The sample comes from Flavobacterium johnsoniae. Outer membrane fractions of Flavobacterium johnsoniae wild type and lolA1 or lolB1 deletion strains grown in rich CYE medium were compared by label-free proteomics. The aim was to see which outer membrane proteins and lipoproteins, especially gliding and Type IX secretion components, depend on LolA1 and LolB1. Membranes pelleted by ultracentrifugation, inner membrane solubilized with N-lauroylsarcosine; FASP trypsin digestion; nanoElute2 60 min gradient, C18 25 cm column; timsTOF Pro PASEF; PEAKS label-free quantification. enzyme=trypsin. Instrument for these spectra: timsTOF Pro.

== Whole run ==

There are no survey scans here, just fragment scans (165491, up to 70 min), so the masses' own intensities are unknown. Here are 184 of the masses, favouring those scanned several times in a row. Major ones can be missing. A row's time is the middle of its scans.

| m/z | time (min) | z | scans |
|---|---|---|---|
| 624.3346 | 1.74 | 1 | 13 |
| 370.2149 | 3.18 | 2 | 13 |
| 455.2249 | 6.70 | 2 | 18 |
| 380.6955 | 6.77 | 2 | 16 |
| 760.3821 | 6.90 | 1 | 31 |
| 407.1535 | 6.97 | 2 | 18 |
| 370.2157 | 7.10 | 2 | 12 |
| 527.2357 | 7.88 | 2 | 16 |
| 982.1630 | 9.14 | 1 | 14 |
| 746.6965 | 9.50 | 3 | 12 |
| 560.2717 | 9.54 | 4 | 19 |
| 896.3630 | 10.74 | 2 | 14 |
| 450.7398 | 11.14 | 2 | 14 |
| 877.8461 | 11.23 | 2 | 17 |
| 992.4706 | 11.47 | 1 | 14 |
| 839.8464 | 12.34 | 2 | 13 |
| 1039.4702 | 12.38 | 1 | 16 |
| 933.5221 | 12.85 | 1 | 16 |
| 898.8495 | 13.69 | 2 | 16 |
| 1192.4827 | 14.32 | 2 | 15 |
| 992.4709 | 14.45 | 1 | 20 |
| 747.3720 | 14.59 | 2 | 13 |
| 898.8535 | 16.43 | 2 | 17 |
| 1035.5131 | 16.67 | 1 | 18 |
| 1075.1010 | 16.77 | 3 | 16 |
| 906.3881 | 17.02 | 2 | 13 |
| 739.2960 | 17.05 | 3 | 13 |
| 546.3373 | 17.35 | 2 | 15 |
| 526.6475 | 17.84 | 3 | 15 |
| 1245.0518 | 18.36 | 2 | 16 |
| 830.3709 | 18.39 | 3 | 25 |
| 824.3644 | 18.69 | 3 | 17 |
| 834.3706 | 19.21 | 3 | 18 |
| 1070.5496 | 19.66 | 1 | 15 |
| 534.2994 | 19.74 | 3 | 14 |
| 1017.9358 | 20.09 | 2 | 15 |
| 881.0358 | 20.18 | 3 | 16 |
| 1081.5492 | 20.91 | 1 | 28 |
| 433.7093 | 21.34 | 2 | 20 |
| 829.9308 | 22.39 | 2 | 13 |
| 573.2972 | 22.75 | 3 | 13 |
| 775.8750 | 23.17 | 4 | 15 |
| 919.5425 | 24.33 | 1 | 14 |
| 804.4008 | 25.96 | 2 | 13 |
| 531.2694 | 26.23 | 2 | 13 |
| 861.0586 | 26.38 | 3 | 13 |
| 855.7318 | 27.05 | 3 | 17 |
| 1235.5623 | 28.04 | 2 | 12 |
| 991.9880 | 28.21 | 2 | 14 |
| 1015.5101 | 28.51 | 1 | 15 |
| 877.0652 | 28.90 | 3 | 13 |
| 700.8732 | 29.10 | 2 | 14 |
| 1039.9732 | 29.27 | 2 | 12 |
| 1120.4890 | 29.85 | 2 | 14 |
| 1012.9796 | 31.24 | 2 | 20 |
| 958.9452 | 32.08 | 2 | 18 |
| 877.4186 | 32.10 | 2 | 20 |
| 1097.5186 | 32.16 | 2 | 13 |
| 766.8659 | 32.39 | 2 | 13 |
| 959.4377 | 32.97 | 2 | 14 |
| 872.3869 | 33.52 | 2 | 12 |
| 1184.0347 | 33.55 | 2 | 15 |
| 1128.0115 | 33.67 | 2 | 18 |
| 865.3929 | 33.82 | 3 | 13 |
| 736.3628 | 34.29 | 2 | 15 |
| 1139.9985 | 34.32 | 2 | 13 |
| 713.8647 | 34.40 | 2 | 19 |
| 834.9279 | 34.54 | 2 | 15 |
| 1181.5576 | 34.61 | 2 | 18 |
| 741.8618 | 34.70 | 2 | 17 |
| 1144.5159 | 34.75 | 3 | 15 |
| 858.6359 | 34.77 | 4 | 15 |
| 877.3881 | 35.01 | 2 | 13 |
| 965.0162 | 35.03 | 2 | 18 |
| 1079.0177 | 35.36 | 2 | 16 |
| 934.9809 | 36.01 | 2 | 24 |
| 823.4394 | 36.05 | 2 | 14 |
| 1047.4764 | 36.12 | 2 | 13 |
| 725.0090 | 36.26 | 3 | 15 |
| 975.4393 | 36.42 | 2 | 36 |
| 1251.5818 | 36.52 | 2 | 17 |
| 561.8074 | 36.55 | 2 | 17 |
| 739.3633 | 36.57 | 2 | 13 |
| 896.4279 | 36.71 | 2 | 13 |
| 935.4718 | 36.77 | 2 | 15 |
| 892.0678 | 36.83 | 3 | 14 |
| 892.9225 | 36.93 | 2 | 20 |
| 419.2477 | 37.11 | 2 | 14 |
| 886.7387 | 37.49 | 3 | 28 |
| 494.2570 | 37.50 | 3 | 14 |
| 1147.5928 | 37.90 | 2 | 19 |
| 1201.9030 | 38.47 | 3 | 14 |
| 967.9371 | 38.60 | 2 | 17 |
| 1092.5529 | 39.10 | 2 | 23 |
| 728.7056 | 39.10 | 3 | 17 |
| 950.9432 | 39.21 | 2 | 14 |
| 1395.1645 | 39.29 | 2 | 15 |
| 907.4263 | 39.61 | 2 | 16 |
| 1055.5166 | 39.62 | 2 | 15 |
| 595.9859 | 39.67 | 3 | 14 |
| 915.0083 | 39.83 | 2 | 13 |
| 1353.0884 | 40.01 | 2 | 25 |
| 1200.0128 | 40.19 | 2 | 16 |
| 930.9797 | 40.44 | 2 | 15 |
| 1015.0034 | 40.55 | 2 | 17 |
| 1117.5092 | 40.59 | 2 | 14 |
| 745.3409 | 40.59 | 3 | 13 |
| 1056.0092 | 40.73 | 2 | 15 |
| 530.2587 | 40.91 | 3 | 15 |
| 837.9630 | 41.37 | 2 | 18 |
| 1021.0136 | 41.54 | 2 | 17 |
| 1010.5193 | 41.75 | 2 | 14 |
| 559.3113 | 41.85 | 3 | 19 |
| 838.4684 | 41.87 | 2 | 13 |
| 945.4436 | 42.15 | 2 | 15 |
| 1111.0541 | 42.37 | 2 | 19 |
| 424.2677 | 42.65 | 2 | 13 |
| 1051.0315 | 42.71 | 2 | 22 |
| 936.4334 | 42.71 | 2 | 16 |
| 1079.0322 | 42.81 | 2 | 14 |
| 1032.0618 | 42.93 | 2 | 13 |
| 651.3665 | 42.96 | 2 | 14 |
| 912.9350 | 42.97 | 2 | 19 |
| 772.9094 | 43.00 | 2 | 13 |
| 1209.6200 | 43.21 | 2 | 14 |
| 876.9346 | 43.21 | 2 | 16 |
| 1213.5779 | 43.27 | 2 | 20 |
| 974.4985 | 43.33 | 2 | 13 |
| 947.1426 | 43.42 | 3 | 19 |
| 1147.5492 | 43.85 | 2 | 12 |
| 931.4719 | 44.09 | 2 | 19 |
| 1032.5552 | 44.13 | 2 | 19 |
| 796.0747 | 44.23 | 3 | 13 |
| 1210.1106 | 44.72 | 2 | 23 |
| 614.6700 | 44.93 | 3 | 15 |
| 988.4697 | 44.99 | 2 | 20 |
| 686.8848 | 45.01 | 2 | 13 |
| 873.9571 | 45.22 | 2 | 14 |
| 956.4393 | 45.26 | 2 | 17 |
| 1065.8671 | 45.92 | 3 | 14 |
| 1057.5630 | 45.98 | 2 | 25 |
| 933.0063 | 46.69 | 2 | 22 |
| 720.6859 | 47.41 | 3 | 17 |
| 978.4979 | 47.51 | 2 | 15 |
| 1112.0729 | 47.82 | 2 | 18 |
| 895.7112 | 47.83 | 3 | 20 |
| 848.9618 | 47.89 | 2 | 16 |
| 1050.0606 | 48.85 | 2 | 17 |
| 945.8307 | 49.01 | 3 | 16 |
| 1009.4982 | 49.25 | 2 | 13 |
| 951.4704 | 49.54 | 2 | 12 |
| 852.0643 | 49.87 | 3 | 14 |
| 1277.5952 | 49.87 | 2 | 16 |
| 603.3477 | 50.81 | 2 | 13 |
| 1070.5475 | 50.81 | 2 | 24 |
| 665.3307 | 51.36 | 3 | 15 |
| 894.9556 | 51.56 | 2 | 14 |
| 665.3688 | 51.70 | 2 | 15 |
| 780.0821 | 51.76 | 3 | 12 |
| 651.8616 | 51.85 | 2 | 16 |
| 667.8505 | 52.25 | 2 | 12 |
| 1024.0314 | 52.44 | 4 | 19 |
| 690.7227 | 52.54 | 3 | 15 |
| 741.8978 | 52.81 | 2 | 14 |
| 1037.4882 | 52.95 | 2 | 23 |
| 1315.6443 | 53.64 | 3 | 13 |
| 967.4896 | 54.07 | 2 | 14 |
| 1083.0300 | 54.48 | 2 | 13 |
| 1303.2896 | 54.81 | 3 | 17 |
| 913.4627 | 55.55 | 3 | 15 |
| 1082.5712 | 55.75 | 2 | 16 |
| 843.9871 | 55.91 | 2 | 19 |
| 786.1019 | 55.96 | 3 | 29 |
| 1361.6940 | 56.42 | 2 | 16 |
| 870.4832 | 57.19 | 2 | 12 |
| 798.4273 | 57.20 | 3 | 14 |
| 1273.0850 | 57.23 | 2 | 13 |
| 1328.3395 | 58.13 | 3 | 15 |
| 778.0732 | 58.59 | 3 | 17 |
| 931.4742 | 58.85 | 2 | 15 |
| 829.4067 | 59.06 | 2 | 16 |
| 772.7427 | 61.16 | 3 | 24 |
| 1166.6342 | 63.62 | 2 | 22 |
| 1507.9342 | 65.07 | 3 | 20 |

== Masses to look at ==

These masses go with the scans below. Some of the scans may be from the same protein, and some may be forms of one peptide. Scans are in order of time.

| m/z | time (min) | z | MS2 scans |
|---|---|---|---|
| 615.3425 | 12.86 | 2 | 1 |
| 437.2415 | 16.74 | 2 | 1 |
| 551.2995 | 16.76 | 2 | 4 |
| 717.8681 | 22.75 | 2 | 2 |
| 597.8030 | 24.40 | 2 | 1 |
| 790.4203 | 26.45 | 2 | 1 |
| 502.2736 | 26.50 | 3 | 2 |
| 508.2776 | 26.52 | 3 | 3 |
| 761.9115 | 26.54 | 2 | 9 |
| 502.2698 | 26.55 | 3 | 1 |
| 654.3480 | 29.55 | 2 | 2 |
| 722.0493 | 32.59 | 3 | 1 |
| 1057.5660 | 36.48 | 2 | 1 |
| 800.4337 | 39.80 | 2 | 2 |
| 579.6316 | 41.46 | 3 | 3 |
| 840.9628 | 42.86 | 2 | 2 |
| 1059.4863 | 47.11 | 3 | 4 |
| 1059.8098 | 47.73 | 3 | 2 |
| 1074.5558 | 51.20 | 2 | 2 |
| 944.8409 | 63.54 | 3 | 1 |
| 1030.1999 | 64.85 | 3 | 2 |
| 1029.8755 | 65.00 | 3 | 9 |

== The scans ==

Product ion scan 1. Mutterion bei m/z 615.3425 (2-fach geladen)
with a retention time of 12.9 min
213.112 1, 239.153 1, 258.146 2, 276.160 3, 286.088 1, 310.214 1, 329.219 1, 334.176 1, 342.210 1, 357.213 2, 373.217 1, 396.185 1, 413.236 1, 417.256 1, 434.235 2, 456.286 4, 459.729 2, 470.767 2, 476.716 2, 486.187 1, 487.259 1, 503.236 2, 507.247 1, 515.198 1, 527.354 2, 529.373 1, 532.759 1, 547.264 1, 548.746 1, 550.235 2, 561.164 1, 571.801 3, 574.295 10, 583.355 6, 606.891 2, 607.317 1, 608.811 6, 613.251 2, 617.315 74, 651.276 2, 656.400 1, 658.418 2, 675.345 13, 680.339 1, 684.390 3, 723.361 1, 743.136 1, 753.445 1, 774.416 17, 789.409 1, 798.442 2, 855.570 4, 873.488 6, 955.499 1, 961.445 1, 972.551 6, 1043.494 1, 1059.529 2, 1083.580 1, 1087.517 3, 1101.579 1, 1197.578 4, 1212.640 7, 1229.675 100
Shortlist:
* KEVVVTGSSAPR (almost certain)
Identified fragments:
258.15 b2
329.22 a3
357.21 b3
456.29 b4
470.77 b10-18(2+)
574.30 y6
656.40 b6
675.35 y7
774.42 y8
873.49 y9
972.55 y10
1083.58 y11-18
1101.58 y11

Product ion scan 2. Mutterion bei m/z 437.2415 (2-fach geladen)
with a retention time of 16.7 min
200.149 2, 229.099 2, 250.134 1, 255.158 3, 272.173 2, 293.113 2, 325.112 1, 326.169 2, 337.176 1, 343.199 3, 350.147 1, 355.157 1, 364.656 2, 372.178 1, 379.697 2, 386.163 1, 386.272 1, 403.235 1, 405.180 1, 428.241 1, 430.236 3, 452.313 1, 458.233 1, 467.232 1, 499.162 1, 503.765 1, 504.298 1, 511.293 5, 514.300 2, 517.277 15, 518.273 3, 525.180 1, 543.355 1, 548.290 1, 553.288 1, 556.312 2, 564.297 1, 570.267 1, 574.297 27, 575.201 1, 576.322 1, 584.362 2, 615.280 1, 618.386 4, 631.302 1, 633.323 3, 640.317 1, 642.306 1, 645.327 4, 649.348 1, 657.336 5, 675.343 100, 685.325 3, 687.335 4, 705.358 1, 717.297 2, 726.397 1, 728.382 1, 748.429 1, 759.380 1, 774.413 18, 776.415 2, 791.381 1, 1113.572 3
Relative to scan 1, the neutral mass is about 356.20 Da lighter. Recurring here: that scan's y6, y7 and y8. Moved by the same mass: scan 1's y9 to 517.28 (y5 here).
Shortlist:
* VVTGSSAPR (almost certain)
Identified fragments:
250.13 y5-18(2+)
272.17 y2
428.24 prec-18(2+)
517.28 y5
574.30 y6
657.34 y7-18
675.34 y7
774.41 y8

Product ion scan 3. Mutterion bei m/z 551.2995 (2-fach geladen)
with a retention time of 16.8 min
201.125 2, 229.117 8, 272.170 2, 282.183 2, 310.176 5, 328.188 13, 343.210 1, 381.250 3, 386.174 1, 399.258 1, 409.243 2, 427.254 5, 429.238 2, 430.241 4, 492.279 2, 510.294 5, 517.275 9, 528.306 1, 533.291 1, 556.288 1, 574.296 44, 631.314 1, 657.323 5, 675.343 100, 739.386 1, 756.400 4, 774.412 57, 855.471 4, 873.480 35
Compared with scan 1, the neutral mass is about 128.09 Da lighter. Recurring here: that scan's y6, y7, y8 and y9. Shifted by that mass: that scan's b6 to 528.31 (b5 here).
Shortlist:
* EVVVTGSSAPR (almost certain)
Identified fragments:
201.13 a2
229.12 b2
272.17 y2
310.18 b3-18
328.19 b3
343.21 y3
399.26 a4
409.24 b4-18
427.25 b4
430.24 y4
510.29 b5-18
517.28 y5
528.31 b5
556.29 y6-18
574.30 y6
675.34 y7
756.40 y8-18
774.41 y8
855.47 y9-18
873.48 y9

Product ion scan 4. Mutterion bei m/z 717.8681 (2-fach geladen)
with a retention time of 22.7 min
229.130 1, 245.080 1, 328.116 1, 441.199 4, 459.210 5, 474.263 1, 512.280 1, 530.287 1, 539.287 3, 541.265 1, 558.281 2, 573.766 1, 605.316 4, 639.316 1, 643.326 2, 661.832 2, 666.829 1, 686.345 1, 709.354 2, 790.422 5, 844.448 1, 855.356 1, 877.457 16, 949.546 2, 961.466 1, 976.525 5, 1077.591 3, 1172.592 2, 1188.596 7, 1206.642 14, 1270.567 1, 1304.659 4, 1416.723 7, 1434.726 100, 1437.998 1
Shortlist:
* LDETVSK[Carbamidomethyl]MEAVR (more likely than not)
Identified fragments:
441.20 b4-18
459.21 b4
474.26 y4
530.29 y9-18(2+)
539.29 y9(2+)
558.28 b5
605.32 y5
709.35 prec-17(2+)
790.42 y6
877.46 y7
961.47 b8
976.53 y8
1077.59 y9
1188.60 y10-18
1434.73 prec

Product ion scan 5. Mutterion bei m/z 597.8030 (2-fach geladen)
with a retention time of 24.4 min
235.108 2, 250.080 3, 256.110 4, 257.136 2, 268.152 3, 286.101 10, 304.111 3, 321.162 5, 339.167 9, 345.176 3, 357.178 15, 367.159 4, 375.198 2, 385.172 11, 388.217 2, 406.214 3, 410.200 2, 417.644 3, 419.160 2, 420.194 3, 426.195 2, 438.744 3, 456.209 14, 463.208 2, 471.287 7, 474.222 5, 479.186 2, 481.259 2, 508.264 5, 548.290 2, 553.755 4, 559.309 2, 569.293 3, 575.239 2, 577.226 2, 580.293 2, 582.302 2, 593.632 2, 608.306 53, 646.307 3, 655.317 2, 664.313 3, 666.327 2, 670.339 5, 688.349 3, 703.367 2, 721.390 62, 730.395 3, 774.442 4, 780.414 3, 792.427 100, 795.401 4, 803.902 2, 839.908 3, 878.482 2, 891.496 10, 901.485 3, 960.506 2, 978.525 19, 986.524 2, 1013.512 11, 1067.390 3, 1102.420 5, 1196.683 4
Shortlist:
* ESSVAITTMGAK (almost certain)
Identified fragments:
286.10 b3-18
304.11 b3
345.18 int SSVA
385.17 b4-18
406.21 y4
456.21 b5-18
474.22 b5
481.26 y10-17(2+)
569.29 b6-18
608.31 y6
670.34 b7-18
688.35 b7
721.39 y7
792.43 y8
891.50 y9
978.53 y10

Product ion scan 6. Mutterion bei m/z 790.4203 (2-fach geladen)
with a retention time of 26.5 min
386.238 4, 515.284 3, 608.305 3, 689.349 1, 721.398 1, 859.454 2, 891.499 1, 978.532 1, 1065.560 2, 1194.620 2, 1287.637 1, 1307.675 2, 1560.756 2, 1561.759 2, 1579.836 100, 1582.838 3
Relative to scan 5, the neutral mass is about 385.23 Da heavier. The peaks in common include that scan's y6, y7, y9 and y10. Shifted by that mass: scan 5's b3 to 689.35 (b6 here), b5 to 859.45 (b8 here).
Shortlist:
* SK[Carbamidomethyl]LESSVAITTMGAK (about even)
* [Carbamidomethyl]-SKLESSVAITTMGAK (less likely)
Identified fragments under the best match:
386.24 b3
515.28 b4
608.31 y6
689.35 b6
721.40 y7
859.45 b8
891.50 y9
978.53 y10
1065.56 y11
1194.62 y12
1307.68 y13
1579.84 prec

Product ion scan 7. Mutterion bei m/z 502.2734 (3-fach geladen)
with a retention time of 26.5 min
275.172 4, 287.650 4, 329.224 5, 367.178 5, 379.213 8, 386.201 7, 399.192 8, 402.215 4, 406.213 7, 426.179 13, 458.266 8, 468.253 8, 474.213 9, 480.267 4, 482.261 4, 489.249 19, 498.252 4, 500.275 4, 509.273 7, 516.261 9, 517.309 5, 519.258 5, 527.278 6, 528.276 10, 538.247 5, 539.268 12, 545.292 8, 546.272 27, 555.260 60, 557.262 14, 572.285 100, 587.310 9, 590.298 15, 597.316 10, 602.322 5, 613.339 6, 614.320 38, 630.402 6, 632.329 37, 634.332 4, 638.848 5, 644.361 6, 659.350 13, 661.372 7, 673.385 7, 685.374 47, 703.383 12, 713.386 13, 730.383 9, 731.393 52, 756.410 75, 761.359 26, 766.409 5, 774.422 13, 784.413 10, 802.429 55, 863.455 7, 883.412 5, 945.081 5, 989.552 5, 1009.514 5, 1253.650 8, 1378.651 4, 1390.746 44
Shortlist:
* SKLESSVAITT[Dehydrated]MGAK (more likely than not)
* SKLESSVAIT[Dehydrated]TMGAK (less likely)
Identified fragments under the best match:
275.17 y3
329.22 b3
406.21 y4
458.27 b4
489.25 y5
500.28 b10-17(2+)
527.28 b5-18
528.28 b5-17
545.29 b5
572.29 y6-18
590.30 y6
614.32 b6-18
632.33 b6
685.37 y7-18
703.38 y7
713.39 b7-18
731.39 b7
756.41 y8-18
774.42 y8
784.41 b8-18
802.43 b8

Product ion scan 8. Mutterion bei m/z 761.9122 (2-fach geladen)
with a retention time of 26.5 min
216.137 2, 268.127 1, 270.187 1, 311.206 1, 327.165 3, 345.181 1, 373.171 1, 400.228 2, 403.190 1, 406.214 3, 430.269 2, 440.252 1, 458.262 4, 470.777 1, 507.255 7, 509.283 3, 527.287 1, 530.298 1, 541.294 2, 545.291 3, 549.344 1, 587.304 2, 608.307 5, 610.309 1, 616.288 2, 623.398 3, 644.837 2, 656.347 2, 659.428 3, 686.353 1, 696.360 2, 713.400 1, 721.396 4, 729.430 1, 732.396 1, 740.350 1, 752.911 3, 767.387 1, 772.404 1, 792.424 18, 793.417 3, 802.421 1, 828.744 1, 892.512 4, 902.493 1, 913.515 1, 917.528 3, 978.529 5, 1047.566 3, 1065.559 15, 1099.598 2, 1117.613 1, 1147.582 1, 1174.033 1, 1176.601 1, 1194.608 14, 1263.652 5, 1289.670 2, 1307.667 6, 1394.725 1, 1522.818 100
Against scan 5, the neutral mass is about 328.22 Da heavier. Recurring here: that scan's y4, y6, y7, y8 and y10.
Shortlist:
* SKLESSVAITTMGAK (almost certain)
Identified fragments:
216.14 b2
311.21 b3-18
406.21 y4
430.27 a4
440.25 b4-18
458.26 b4
507.26 y5
527.29 b5-18
545.29 b5
608.31 y6
644.84 b13-17(2+)
721.40 y7
752.91 prec-18(2+)
792.42 y8
802.42 b8
978.53 y10
1047.57 y11-18
1065.56 y11
1099.60 b11-18
1117.61 b11
1176.60 y12-18
1194.61 y12
1289.67 y13-18
1307.67 y13
1522.82 prec

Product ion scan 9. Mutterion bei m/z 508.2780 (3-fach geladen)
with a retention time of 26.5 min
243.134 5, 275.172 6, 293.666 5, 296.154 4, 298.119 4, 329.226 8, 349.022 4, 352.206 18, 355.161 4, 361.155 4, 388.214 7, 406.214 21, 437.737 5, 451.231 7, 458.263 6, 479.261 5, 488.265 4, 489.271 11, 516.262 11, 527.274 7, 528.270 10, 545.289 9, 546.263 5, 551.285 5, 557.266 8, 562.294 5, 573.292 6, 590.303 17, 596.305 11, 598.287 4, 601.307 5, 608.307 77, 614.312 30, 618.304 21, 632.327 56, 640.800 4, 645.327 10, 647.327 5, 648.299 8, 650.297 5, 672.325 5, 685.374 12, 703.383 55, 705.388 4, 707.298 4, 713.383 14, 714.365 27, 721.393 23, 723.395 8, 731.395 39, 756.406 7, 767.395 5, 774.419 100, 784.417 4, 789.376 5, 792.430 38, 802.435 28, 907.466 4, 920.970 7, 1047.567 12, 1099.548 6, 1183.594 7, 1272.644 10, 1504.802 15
The same neutral mass as scan 8, at another charge and at about the same time. Recurring here: that scan's b4, b5, b8, y4, y6, y7 and y8.
Shortlist:
* SKLESSVAITTMGAK (almost certain)
Identified fragments:
243.13 int LE
275.17 y3
361.16 int TMGA
406.21 y4
437.74 y9-17(2+)
458.26 b4
528.27 b5-17
545.29 b5
590.30 y6-18
608.31 y6
614.31 b6-18
632.33 b6
703.38 y7-18
713.38 b7-18
714.37 b7-17
721.39 y7
731.40 b7
774.42 y8-18
784.42 b8-18
792.43 y8
802.44 b8

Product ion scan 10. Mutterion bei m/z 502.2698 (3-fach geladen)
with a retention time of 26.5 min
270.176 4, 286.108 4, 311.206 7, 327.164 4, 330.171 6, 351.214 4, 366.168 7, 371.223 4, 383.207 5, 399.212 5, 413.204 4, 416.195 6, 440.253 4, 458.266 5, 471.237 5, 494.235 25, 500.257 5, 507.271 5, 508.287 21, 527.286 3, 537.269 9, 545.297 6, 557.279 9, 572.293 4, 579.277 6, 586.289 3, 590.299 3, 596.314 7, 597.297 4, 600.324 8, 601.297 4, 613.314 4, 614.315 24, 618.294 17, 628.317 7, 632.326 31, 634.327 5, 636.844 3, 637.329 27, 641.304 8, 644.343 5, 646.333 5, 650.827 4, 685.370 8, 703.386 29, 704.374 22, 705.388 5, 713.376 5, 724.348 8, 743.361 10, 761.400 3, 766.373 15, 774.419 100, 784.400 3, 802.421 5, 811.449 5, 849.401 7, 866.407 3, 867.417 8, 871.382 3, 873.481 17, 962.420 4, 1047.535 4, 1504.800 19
Compared with scan 8, this peptide measures about 18.02 Da lighter. Recurring here: that scan's b4, b5 and b8. Moved by the same mass: scan 8's y6 to 590.30, y7 to 703.39, y8 to 774.42, y11 to 1047.54.
Shortlist:
* SKLESSVAIT[Dehydrated]TMGAK (more likely than not)
* SKLESSVAITT[Dehydrated]MGAK (less likely)
Identified fragments under the best match:
311.21 b3-18
440.25 b4-18
458.27 b4
527.29 b5-18
545.30 b5
572.29 y6-18
590.30 y6
614.32 b6-18
632.33 b6
644.34 b13(2+)
685.37 y7-18
703.39 y7
713.38 b7-18
774.42 y8
802.42 b8
873.48 y9
1047.54 y11
1504.80 prec

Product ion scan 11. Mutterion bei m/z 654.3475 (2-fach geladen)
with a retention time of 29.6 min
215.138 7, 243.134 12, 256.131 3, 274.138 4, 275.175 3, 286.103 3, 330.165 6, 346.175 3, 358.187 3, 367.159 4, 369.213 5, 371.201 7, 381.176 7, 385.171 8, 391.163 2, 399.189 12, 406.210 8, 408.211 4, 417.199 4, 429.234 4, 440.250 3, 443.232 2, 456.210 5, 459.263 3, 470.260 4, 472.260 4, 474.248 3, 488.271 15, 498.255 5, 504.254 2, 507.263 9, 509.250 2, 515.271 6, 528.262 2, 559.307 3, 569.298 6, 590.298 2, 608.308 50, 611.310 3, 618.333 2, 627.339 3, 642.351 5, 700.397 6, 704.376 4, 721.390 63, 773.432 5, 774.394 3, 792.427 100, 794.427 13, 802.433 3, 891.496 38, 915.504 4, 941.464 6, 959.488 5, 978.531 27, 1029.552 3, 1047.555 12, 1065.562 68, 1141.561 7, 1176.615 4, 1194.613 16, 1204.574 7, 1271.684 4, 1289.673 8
Against scan 5, the neutral mass is about 113.09 Da heavier. Shared peaks include scan 5's y4, y6, y7, y8, y9 and y10. Moved by the same mass: scan 5's b3 to 417.20 (b4 here).
Shortlist:
* LESSVAITTMGAK (almost certain)
Identified fragments:
215.14 a2
243.13 b2
256.13 int SSV-18
274.14 int SSV
275.18 y3
330.17 b3
391.16 int TTMG
399.19 b4-18
406.21 y4
417.20 b4
498.26 b5-18
507.26 y5
569.30 b6-18
590.30 y6-18
608.31 y6
700.40 b7
704.38 y7-17
721.39 y7
792.43 y8
891.50 y9
978.53 y10
1047.56 y11-18
1065.56 y11
1176.62 y12-18
1194.61 y12

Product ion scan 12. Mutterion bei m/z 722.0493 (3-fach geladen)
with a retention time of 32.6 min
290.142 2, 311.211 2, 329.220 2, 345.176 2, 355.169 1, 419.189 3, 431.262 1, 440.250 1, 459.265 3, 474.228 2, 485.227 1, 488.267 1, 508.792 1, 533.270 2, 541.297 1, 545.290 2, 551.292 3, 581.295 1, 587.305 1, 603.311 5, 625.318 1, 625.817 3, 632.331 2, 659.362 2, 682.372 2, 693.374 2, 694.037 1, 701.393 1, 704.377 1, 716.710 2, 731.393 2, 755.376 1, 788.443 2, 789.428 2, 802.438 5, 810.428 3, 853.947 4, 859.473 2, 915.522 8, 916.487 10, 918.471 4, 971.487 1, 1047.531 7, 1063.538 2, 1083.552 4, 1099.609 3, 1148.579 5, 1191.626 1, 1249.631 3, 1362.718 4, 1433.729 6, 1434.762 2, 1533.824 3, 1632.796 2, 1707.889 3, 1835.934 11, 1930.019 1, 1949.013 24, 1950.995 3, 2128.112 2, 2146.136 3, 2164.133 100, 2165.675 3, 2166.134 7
Against scan 9, this peptide measures about 641.31 Da heavier. The peaks in common include scan 9's b5, b6, b7 and b8. Moved by the same mass: that scan's y3 to 916.49 (y8 here), y4 to 1047.53 (y9 here), y6 to 1249.63 (y11 here), y7 to 1362.72 (y12 here), y8 to 1433.73 (y13 here).
Shortlist:
* SKLESSVAITTMGAK[Carbamidomethyl]AIEDR (more likely than not)
Identified fragments:
290.14 y2
311.21 b3-18
329.22 b3
345.18 int SSVA
419.19 y3
440.25 b4-18
508.79 b10(2+)
545.29 b5
603.31 y5
625.32 y11(2+)
632.33 b6
731.39 b7
788.44 y6
802.44 b8
810.43 y15(2+)
853.95 y16(2+)
859.47 y7
915.52 b9
916.49 y8
918.47 y17(2+)
1047.53 y9
1099.61 b11-18
1148.58 y10
1249.63 y11
1362.72 y12
1433.73 y13
1835.93 y17
1949.01 y18
2164.13 prec

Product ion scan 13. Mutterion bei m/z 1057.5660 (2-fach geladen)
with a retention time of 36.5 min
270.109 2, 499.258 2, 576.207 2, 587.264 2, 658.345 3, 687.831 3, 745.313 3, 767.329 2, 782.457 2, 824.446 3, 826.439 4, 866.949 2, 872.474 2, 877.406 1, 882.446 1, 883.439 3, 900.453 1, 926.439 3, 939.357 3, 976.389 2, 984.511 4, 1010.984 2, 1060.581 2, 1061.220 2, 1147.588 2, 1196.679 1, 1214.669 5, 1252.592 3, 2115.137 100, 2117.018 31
Shortlist:
* VLDDSGVTIPGANVTLKETGK (about even)
Identified fragments:
587.26 b6
882.45 b9-18
900.45 b9
984.51 b20(2+)
1060.58 y10
1214.67 y12

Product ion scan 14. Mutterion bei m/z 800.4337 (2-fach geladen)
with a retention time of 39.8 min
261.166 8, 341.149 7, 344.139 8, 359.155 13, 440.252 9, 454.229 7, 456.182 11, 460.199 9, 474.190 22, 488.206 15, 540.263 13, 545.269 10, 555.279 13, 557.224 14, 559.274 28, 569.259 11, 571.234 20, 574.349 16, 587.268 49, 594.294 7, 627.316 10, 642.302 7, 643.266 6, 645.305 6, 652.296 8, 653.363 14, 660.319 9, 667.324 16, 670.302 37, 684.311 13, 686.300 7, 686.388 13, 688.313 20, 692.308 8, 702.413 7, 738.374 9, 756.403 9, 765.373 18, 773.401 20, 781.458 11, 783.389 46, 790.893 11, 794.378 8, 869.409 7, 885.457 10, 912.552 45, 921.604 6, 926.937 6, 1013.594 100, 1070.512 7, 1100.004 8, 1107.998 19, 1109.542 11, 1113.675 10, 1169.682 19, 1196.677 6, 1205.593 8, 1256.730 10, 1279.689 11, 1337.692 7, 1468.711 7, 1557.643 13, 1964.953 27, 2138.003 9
Shortlist:
* LDDSGVTIPGANVTLK (almost certain)
Identified fragments:
344.14 b3
359.16 int DSGV
488.21 b5
559.27 a6
569.26 b6-18
574.35 y5
587.27 b6
660.32 a7
670.30 b7-18
686.39 y14(2+)
688.31 b7
702.41 y7
781.46 y8-18
783.39 b8-18
912.55 y9
1013.59 y10
1169.68 y12
1256.73 y13

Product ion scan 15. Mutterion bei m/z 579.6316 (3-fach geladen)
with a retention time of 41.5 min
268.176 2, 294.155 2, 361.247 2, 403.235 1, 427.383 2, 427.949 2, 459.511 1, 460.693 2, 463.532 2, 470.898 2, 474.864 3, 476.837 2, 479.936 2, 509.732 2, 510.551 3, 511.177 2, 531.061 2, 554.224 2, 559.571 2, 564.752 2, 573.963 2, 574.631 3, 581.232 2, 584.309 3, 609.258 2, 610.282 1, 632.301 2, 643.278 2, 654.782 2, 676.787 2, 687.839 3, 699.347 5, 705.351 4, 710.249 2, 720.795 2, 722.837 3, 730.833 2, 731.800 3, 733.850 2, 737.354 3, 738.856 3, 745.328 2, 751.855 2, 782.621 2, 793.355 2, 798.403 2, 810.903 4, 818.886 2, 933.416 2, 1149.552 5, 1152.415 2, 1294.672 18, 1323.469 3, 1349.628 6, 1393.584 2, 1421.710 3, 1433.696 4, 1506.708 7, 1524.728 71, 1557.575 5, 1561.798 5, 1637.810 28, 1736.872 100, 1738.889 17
Shortlist: no reliable match

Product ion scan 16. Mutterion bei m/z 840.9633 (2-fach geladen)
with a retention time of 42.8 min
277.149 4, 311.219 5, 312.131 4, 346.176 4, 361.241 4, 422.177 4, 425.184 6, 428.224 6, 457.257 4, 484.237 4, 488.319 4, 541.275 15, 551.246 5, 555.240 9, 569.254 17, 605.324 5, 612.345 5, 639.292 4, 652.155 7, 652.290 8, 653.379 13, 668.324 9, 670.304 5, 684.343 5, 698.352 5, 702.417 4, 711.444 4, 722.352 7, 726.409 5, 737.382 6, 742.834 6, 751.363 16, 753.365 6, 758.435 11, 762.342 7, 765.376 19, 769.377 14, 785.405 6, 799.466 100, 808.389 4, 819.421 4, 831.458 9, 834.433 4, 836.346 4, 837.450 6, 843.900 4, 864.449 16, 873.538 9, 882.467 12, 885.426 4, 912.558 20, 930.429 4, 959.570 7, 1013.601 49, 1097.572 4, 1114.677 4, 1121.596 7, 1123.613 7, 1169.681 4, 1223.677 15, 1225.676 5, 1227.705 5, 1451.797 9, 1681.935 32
Shortlist:
* VLD[Dehydrated]DSGVTIPGANVTLK (less likely)
* VLDDS[Dehydrated]GVTIPGANVTLK (less likely)
* VLDD[Dehydrated]SGVTIPGANVTLK (less likely)
Identified fragments under the best match:
361.24 y3
551.25 b6-18
569.25 b6
668.32 b7
702.42 y7
751.36 b8-18
769.38 b8
799.47 y8
864.45 b9-18
882.47 b9
912.56 y9
1013.60 y10
1169.68 y12

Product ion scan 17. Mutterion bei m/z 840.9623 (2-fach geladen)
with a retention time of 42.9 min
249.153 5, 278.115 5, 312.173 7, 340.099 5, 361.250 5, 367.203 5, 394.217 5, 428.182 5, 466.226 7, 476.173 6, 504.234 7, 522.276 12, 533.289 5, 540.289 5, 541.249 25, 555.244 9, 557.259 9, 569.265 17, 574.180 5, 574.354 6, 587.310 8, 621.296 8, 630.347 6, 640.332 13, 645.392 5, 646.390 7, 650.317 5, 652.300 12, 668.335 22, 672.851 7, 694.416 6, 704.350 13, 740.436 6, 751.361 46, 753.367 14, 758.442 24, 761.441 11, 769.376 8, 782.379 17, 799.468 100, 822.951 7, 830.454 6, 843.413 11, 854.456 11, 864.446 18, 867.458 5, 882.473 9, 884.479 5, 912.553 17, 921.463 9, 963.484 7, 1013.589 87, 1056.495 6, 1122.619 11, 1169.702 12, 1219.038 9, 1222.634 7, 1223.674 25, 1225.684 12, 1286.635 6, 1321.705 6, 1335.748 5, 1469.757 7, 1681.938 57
Shortlist:
* VLDDS[Dehydrated]GVTIPGANVTLK (less likely)
* VLDD[Dehydrated]SGVTIPGANVTLK (less likely)
* VLD[Dehydrated]DSGVTIPGANVTLK (less likely)
Identified fragments under the best match:
361.25 y3
569.27 b6
574.35 y5
640.33 a7
645.39 y6
650.32 b7-18
668.34 b7
751.36 b8-18
769.38 b8
799.47 y8
864.45 b9-18
882.47 b9
912.55 y9
1013.59 y10
1169.70 y12
1335.75 y14-18

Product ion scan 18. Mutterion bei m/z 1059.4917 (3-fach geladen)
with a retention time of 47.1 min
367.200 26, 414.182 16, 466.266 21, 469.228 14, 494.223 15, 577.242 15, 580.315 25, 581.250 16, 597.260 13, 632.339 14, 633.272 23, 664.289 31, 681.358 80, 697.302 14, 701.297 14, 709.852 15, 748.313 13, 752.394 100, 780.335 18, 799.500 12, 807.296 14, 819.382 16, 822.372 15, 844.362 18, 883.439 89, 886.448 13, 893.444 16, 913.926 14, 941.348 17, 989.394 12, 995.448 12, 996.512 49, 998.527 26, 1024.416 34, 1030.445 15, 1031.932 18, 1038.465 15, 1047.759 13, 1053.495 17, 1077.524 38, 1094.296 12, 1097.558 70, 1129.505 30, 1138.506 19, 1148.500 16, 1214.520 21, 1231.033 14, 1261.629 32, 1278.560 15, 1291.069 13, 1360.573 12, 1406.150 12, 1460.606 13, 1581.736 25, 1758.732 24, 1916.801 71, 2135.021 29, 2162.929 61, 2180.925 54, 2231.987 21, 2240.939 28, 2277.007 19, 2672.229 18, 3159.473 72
Shortlist:
* STVTDENGGYSFSNVEAGTYTIMATNVGYK (highly likely)
Identified fragments:
367.20 y3
466.27 y4
580.32 y5
633.27 b6
681.36 y6
709.85 y13(2+)
752.39 y7
883.44 y8
996.51 y9
1024.42 b10
1053.50 prec-18(3+)
1097.56 y10
1758.73 b17
1916.80 b19
2135.02 y20-18
2162.93 b21-18
2180.93 b21
2277.01 b22-17

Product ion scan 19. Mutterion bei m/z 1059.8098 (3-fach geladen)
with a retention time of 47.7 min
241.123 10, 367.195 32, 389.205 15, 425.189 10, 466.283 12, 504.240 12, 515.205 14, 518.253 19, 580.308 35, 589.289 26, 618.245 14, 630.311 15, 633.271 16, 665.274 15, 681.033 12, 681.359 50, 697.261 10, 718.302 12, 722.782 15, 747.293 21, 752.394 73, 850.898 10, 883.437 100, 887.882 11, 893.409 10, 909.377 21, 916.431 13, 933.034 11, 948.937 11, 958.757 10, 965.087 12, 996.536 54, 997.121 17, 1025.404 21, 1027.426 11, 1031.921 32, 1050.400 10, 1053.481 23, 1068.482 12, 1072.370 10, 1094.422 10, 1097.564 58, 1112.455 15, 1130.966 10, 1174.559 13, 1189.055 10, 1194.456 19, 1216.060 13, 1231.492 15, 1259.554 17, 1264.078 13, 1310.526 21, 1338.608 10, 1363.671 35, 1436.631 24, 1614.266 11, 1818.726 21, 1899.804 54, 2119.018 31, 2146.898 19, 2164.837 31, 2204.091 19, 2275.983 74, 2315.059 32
Relative to scan 18, this peptide measures about 0.95 Da heavier. Shared peaks include scan 18's b6, y3, y5, y6, y7, y8 and y10.
Shortlist:
* STVTDEN[Deamidated]GGYSFSNVEAGTYTIMATNVGYK (more likely than not)
Identified fragments:
367.20 y3
389.21 b4
504.24 b5
580.31 y5
633.27 b6
681.36 y6
752.39 y7
850.90 y16-17(2+)
883.44 y8
916.43 y17(2+)
996.54 y9
997.12 y28(3+)
1025.40 b10
1068.48 y20-17(2+)
1094.42 b11-18
1097.56 y10
1112.46 b11
1264.08 y24-18(2+)
1436.63 y27-18(2+)
1899.80 b19-18

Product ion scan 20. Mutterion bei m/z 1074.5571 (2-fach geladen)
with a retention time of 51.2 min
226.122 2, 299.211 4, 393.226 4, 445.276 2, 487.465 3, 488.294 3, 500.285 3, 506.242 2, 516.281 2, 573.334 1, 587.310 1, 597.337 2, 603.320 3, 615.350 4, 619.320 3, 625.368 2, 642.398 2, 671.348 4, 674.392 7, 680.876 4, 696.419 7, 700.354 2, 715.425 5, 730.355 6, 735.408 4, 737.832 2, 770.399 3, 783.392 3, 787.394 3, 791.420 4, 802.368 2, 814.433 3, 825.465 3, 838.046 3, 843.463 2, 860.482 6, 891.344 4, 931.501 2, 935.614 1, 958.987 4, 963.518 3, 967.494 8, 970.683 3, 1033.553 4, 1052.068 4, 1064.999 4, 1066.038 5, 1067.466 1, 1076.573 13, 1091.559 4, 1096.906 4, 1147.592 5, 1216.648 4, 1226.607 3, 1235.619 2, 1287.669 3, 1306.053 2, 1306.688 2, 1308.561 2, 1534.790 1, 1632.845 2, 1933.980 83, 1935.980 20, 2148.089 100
Shortlist:
* TIPGFVVEASGGEIGNNLFAR (highly likely)
Identified fragments:
393.23 y3
500.29 int PGFVV
516.28 b5
597.34 b6-18
603.32 y5-17
615.35 b6
696.42 b7-18
791.42 y7
825.47 b8-18
843.46 b8
958.99 y19-17(2+)
967.49 y19(2+)
1033.55 y9
1066.04 prec-17(2+)
1147.59 y11
1226.61 b13-18
1632.85 y16
1933.98 y19

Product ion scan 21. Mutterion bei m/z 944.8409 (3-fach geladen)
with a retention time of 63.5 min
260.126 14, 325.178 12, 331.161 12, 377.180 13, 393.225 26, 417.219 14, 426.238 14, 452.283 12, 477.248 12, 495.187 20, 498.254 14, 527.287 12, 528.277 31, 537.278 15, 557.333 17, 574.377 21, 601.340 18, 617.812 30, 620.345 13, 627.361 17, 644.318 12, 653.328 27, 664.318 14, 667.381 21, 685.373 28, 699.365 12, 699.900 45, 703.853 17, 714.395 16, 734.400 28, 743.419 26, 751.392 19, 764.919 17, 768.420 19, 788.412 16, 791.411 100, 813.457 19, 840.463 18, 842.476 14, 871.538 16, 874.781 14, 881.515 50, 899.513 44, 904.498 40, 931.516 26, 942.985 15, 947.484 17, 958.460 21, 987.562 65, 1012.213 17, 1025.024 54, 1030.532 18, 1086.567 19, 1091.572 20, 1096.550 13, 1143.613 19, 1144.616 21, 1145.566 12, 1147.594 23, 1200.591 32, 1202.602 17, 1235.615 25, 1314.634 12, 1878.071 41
Against scan 20, this peptide measures about 684.40 Da heavier. Shared peaks include that scan's y3, y7 and y11.
Shortlist:
* STAALLQTIPGFVVEASGGEIGNNLFAR (highly likely)
Identified fragments:
260.13 b3
331.16 b4
393.23 y3
426.24 b5-18
537.28 y10-17(2+)
557.33 b6
617.81 y12(2+)
620.35 y5
644.32 y13-18(2+)
653.33 y13(2+)
667.38 b7-18
734.40 y6
768.42 b8-18
791.41 y7
881.52 b9-18
899.51 b9
904.50 y8
1147.59 y11

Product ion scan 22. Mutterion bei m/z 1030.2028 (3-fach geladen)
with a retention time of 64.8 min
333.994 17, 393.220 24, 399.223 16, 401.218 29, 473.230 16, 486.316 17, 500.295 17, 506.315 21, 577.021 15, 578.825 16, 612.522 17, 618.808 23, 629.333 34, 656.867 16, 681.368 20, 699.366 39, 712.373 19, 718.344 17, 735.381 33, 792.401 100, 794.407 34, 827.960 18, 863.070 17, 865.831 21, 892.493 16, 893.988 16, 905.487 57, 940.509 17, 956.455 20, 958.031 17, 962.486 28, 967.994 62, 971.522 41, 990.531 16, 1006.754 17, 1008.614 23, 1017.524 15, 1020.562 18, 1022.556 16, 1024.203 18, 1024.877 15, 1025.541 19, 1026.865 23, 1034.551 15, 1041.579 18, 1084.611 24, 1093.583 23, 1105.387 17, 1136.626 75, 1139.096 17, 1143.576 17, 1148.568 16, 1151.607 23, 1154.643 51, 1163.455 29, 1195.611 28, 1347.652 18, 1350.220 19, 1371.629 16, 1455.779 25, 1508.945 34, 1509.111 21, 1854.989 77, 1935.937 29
Shortlist:
* APSSTAALLQTIPGFVVEASGGEIGNN[Deamidated]LFAR (about even)
* APSSTAALLQTIPGFVVEASGGEIGN[Deamidated]NLFAR (about even)
Identified fragments under the best match:
393.22 y3
399.22 int VVEA
401.22 int PGFV
506.32 y4
629.33 int PGFVVE
681.37 b8-18
699.37 b8
718.34 y14(2+)
735.38 y6
792.40 y7
905.49 y8
940.51 b10
967.99 y19(2+)
1024.20 prec-18(3+)
1136.63 b12-18
1139.10 y22(2+)
1148.57 y11
1154.64 b12
1195.61 y23(2+)
1455.78 b15

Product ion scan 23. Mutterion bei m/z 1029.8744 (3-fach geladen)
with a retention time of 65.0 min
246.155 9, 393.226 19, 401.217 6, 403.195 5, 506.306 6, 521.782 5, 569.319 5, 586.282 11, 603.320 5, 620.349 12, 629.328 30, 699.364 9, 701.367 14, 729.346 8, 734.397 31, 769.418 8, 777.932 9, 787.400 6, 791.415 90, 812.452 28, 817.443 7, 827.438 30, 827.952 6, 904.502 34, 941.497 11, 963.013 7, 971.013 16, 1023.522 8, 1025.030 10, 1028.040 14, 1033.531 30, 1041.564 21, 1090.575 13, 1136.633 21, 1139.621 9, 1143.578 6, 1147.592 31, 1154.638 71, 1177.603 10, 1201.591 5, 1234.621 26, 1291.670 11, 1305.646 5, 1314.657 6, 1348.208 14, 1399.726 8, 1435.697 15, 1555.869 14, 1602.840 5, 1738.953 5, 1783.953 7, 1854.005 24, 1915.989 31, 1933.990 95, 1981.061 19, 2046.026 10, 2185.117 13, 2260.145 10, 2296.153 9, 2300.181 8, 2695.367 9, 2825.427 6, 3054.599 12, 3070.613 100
Against scan 21, the neutral mass is about 255.10 Da heavier. The peaks in common include that scan's y3, y5, y6, y7, y8 and y11. Shifted by that mass: scan 21's b6 to 812.45 (b9 here), b9 to 1154.64 (b12 here).
Shortlist:
* APSSTAALLQTIPGFVVEASGGEIGNNLFAR (almost certain)
Identified fragments:
246.16 y2
393.23 y3
401.22 int PGFV
506.31 y4
586.28 b7
603.32 y5-17
620.35 y5
629.33 int PGFVVE
699.36 b8
734.40 y6
791.42 y7
812.45 b9
904.50 y8
1033.53 y9
1041.56 b11
1090.58 y10
1136.63 b12-18
1147.59 y11
1154.64 b12
1234.62 y12
1291.67 b14-17
1305.65 y13
1854.01 b19
1915.99 y19-18
1933.99 y19
1981.06 b21-17
2695.37 b28
2825.43 b29-17

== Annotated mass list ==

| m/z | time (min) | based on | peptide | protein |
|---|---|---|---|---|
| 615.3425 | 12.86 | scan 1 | KEVVVTGSSAPR | Outer membrane receptor proteins, mostly Fe transport (A0A1M5H4G5) |
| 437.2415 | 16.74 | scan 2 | VVTGSSAPR | Outer membrane receptor proteins, mostly Fe transport (A0A1M5H4G5) |
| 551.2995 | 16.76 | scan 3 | EVVVTGSSAPR | Outer membrane receptor proteins, mostly Fe transport (A0A1M5H4G5) |
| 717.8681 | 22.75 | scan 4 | LDETVSK[Carbamidomethyl]MEAVR (uncertain) | Outer membrane receptor proteins, mostly Fe transport (A0A1M5H4G5), if the peptide is right |
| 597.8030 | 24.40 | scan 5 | ESSVAITTMGAK | Outer membrane receptor proteins, mostly Fe transport (A0A1M5H4G5) |
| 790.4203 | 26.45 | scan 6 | SK[Carbamidomethyl]LESSVAITTMGAK (uncertain) | Outer membrane receptor proteins, mostly Fe transport (A0A1M5H4G5), if the peptide is right |
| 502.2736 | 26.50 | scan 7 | SKLESSVAITT[Dehydrated]MGAK (site uncertain) | Outer membrane receptor proteins, mostly Fe transport (A0A1M5H4G5) |
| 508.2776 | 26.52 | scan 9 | SKLESSVAITTMGAK | Outer membrane receptor proteins, mostly Fe transport (A0A1M5H4G5) |
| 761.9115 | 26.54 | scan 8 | SKLESSVAITTMGAK | Outer membrane receptor proteins, mostly Fe transport (A0A1M5H4G5) |
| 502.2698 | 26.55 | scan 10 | SKLESSVAIT[Dehydrated]TMGAK (site uncertain) | Outer membrane receptor proteins, mostly Fe transport (A0A1M5H4G5) |
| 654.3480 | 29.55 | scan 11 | LESSVAITTMGAK | Outer membrane receptor proteins, mostly Fe transport (A0A1M5H4G5) |
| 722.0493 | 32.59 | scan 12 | SKLESSVAITTMGAK[Carbamidomethyl]AIEDR (uncertain) | Outer membrane receptor proteins, mostly Fe transport (A0A1M5H4G5), if the peptide is right |
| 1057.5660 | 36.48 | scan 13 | VLDDSGVTIPGANVTLKETGK (uncertain) | Outer membrane receptor proteins, mostly Fe transport (A0A1M5H4G5), if the peptide is right |
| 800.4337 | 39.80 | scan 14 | LDDSGVTIPGANVTLK | Outer membrane receptor proteins, mostly Fe transport (A0A1M5H4G5) |
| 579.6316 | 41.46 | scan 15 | unknown | - |
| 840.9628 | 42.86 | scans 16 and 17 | VLDDS[Dehydrated]GVTIPGANVTLK (site uncertain) | Outer membrane receptor proteins, mostly Fe transport (A0A1M5H4G5) |
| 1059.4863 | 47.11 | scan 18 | STVTDENGGYSFSNVEAGTYTIMATNVGYK | Outer membrane receptor proteins, mostly Fe transport (A0A1M5H4G5) |
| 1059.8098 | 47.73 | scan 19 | STVTDEN[Deamidated]GGYSFSNVEAGTYTIMATNVGYK (uncertain) | Outer membrane receptor proteins, mostly Fe transport (A0A1M5H4G5), if the peptide is right |
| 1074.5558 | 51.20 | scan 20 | TIPGFVVEASGGEIGNNLFAR | Outer membrane receptor proteins, mostly Fe transport (A0A1M5H4G5) |
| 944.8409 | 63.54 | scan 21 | STAALLQTIPGFVVEASGGEIGNNLFAR | Outer membrane receptor proteins, mostly Fe transport (A0A1M5H4G5) |
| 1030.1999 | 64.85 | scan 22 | APSSTAALLQTIPGFVVEASGGEIGNN[Deamidated]LFAR (site uncertain) | Outer membrane receptor proteins, mostly Fe transport (A0A1M5H4G5) |
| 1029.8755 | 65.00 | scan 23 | APSSTAALLQTIPGFVVEASGGEIGNNLFAR | Outer membrane receptor proteins, mostly Fe transport (A0A1M5H4G5) |

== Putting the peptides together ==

- Scans 1, 2, 3, 5, 7, 8, 9, 10, 11, 14, 17, 18, 20, 21, 22 and 23: 12 peptides of Outer membrane receptor proteins, mostly Fe transport (SAMN05444388_101690, A0A1M5H4G5). These scans cover residues 36-52, 57-86, 114-140 and 146-176 of its 879 residues. Scans 4, 6, 12, 13, 16 and 19 may belong here too.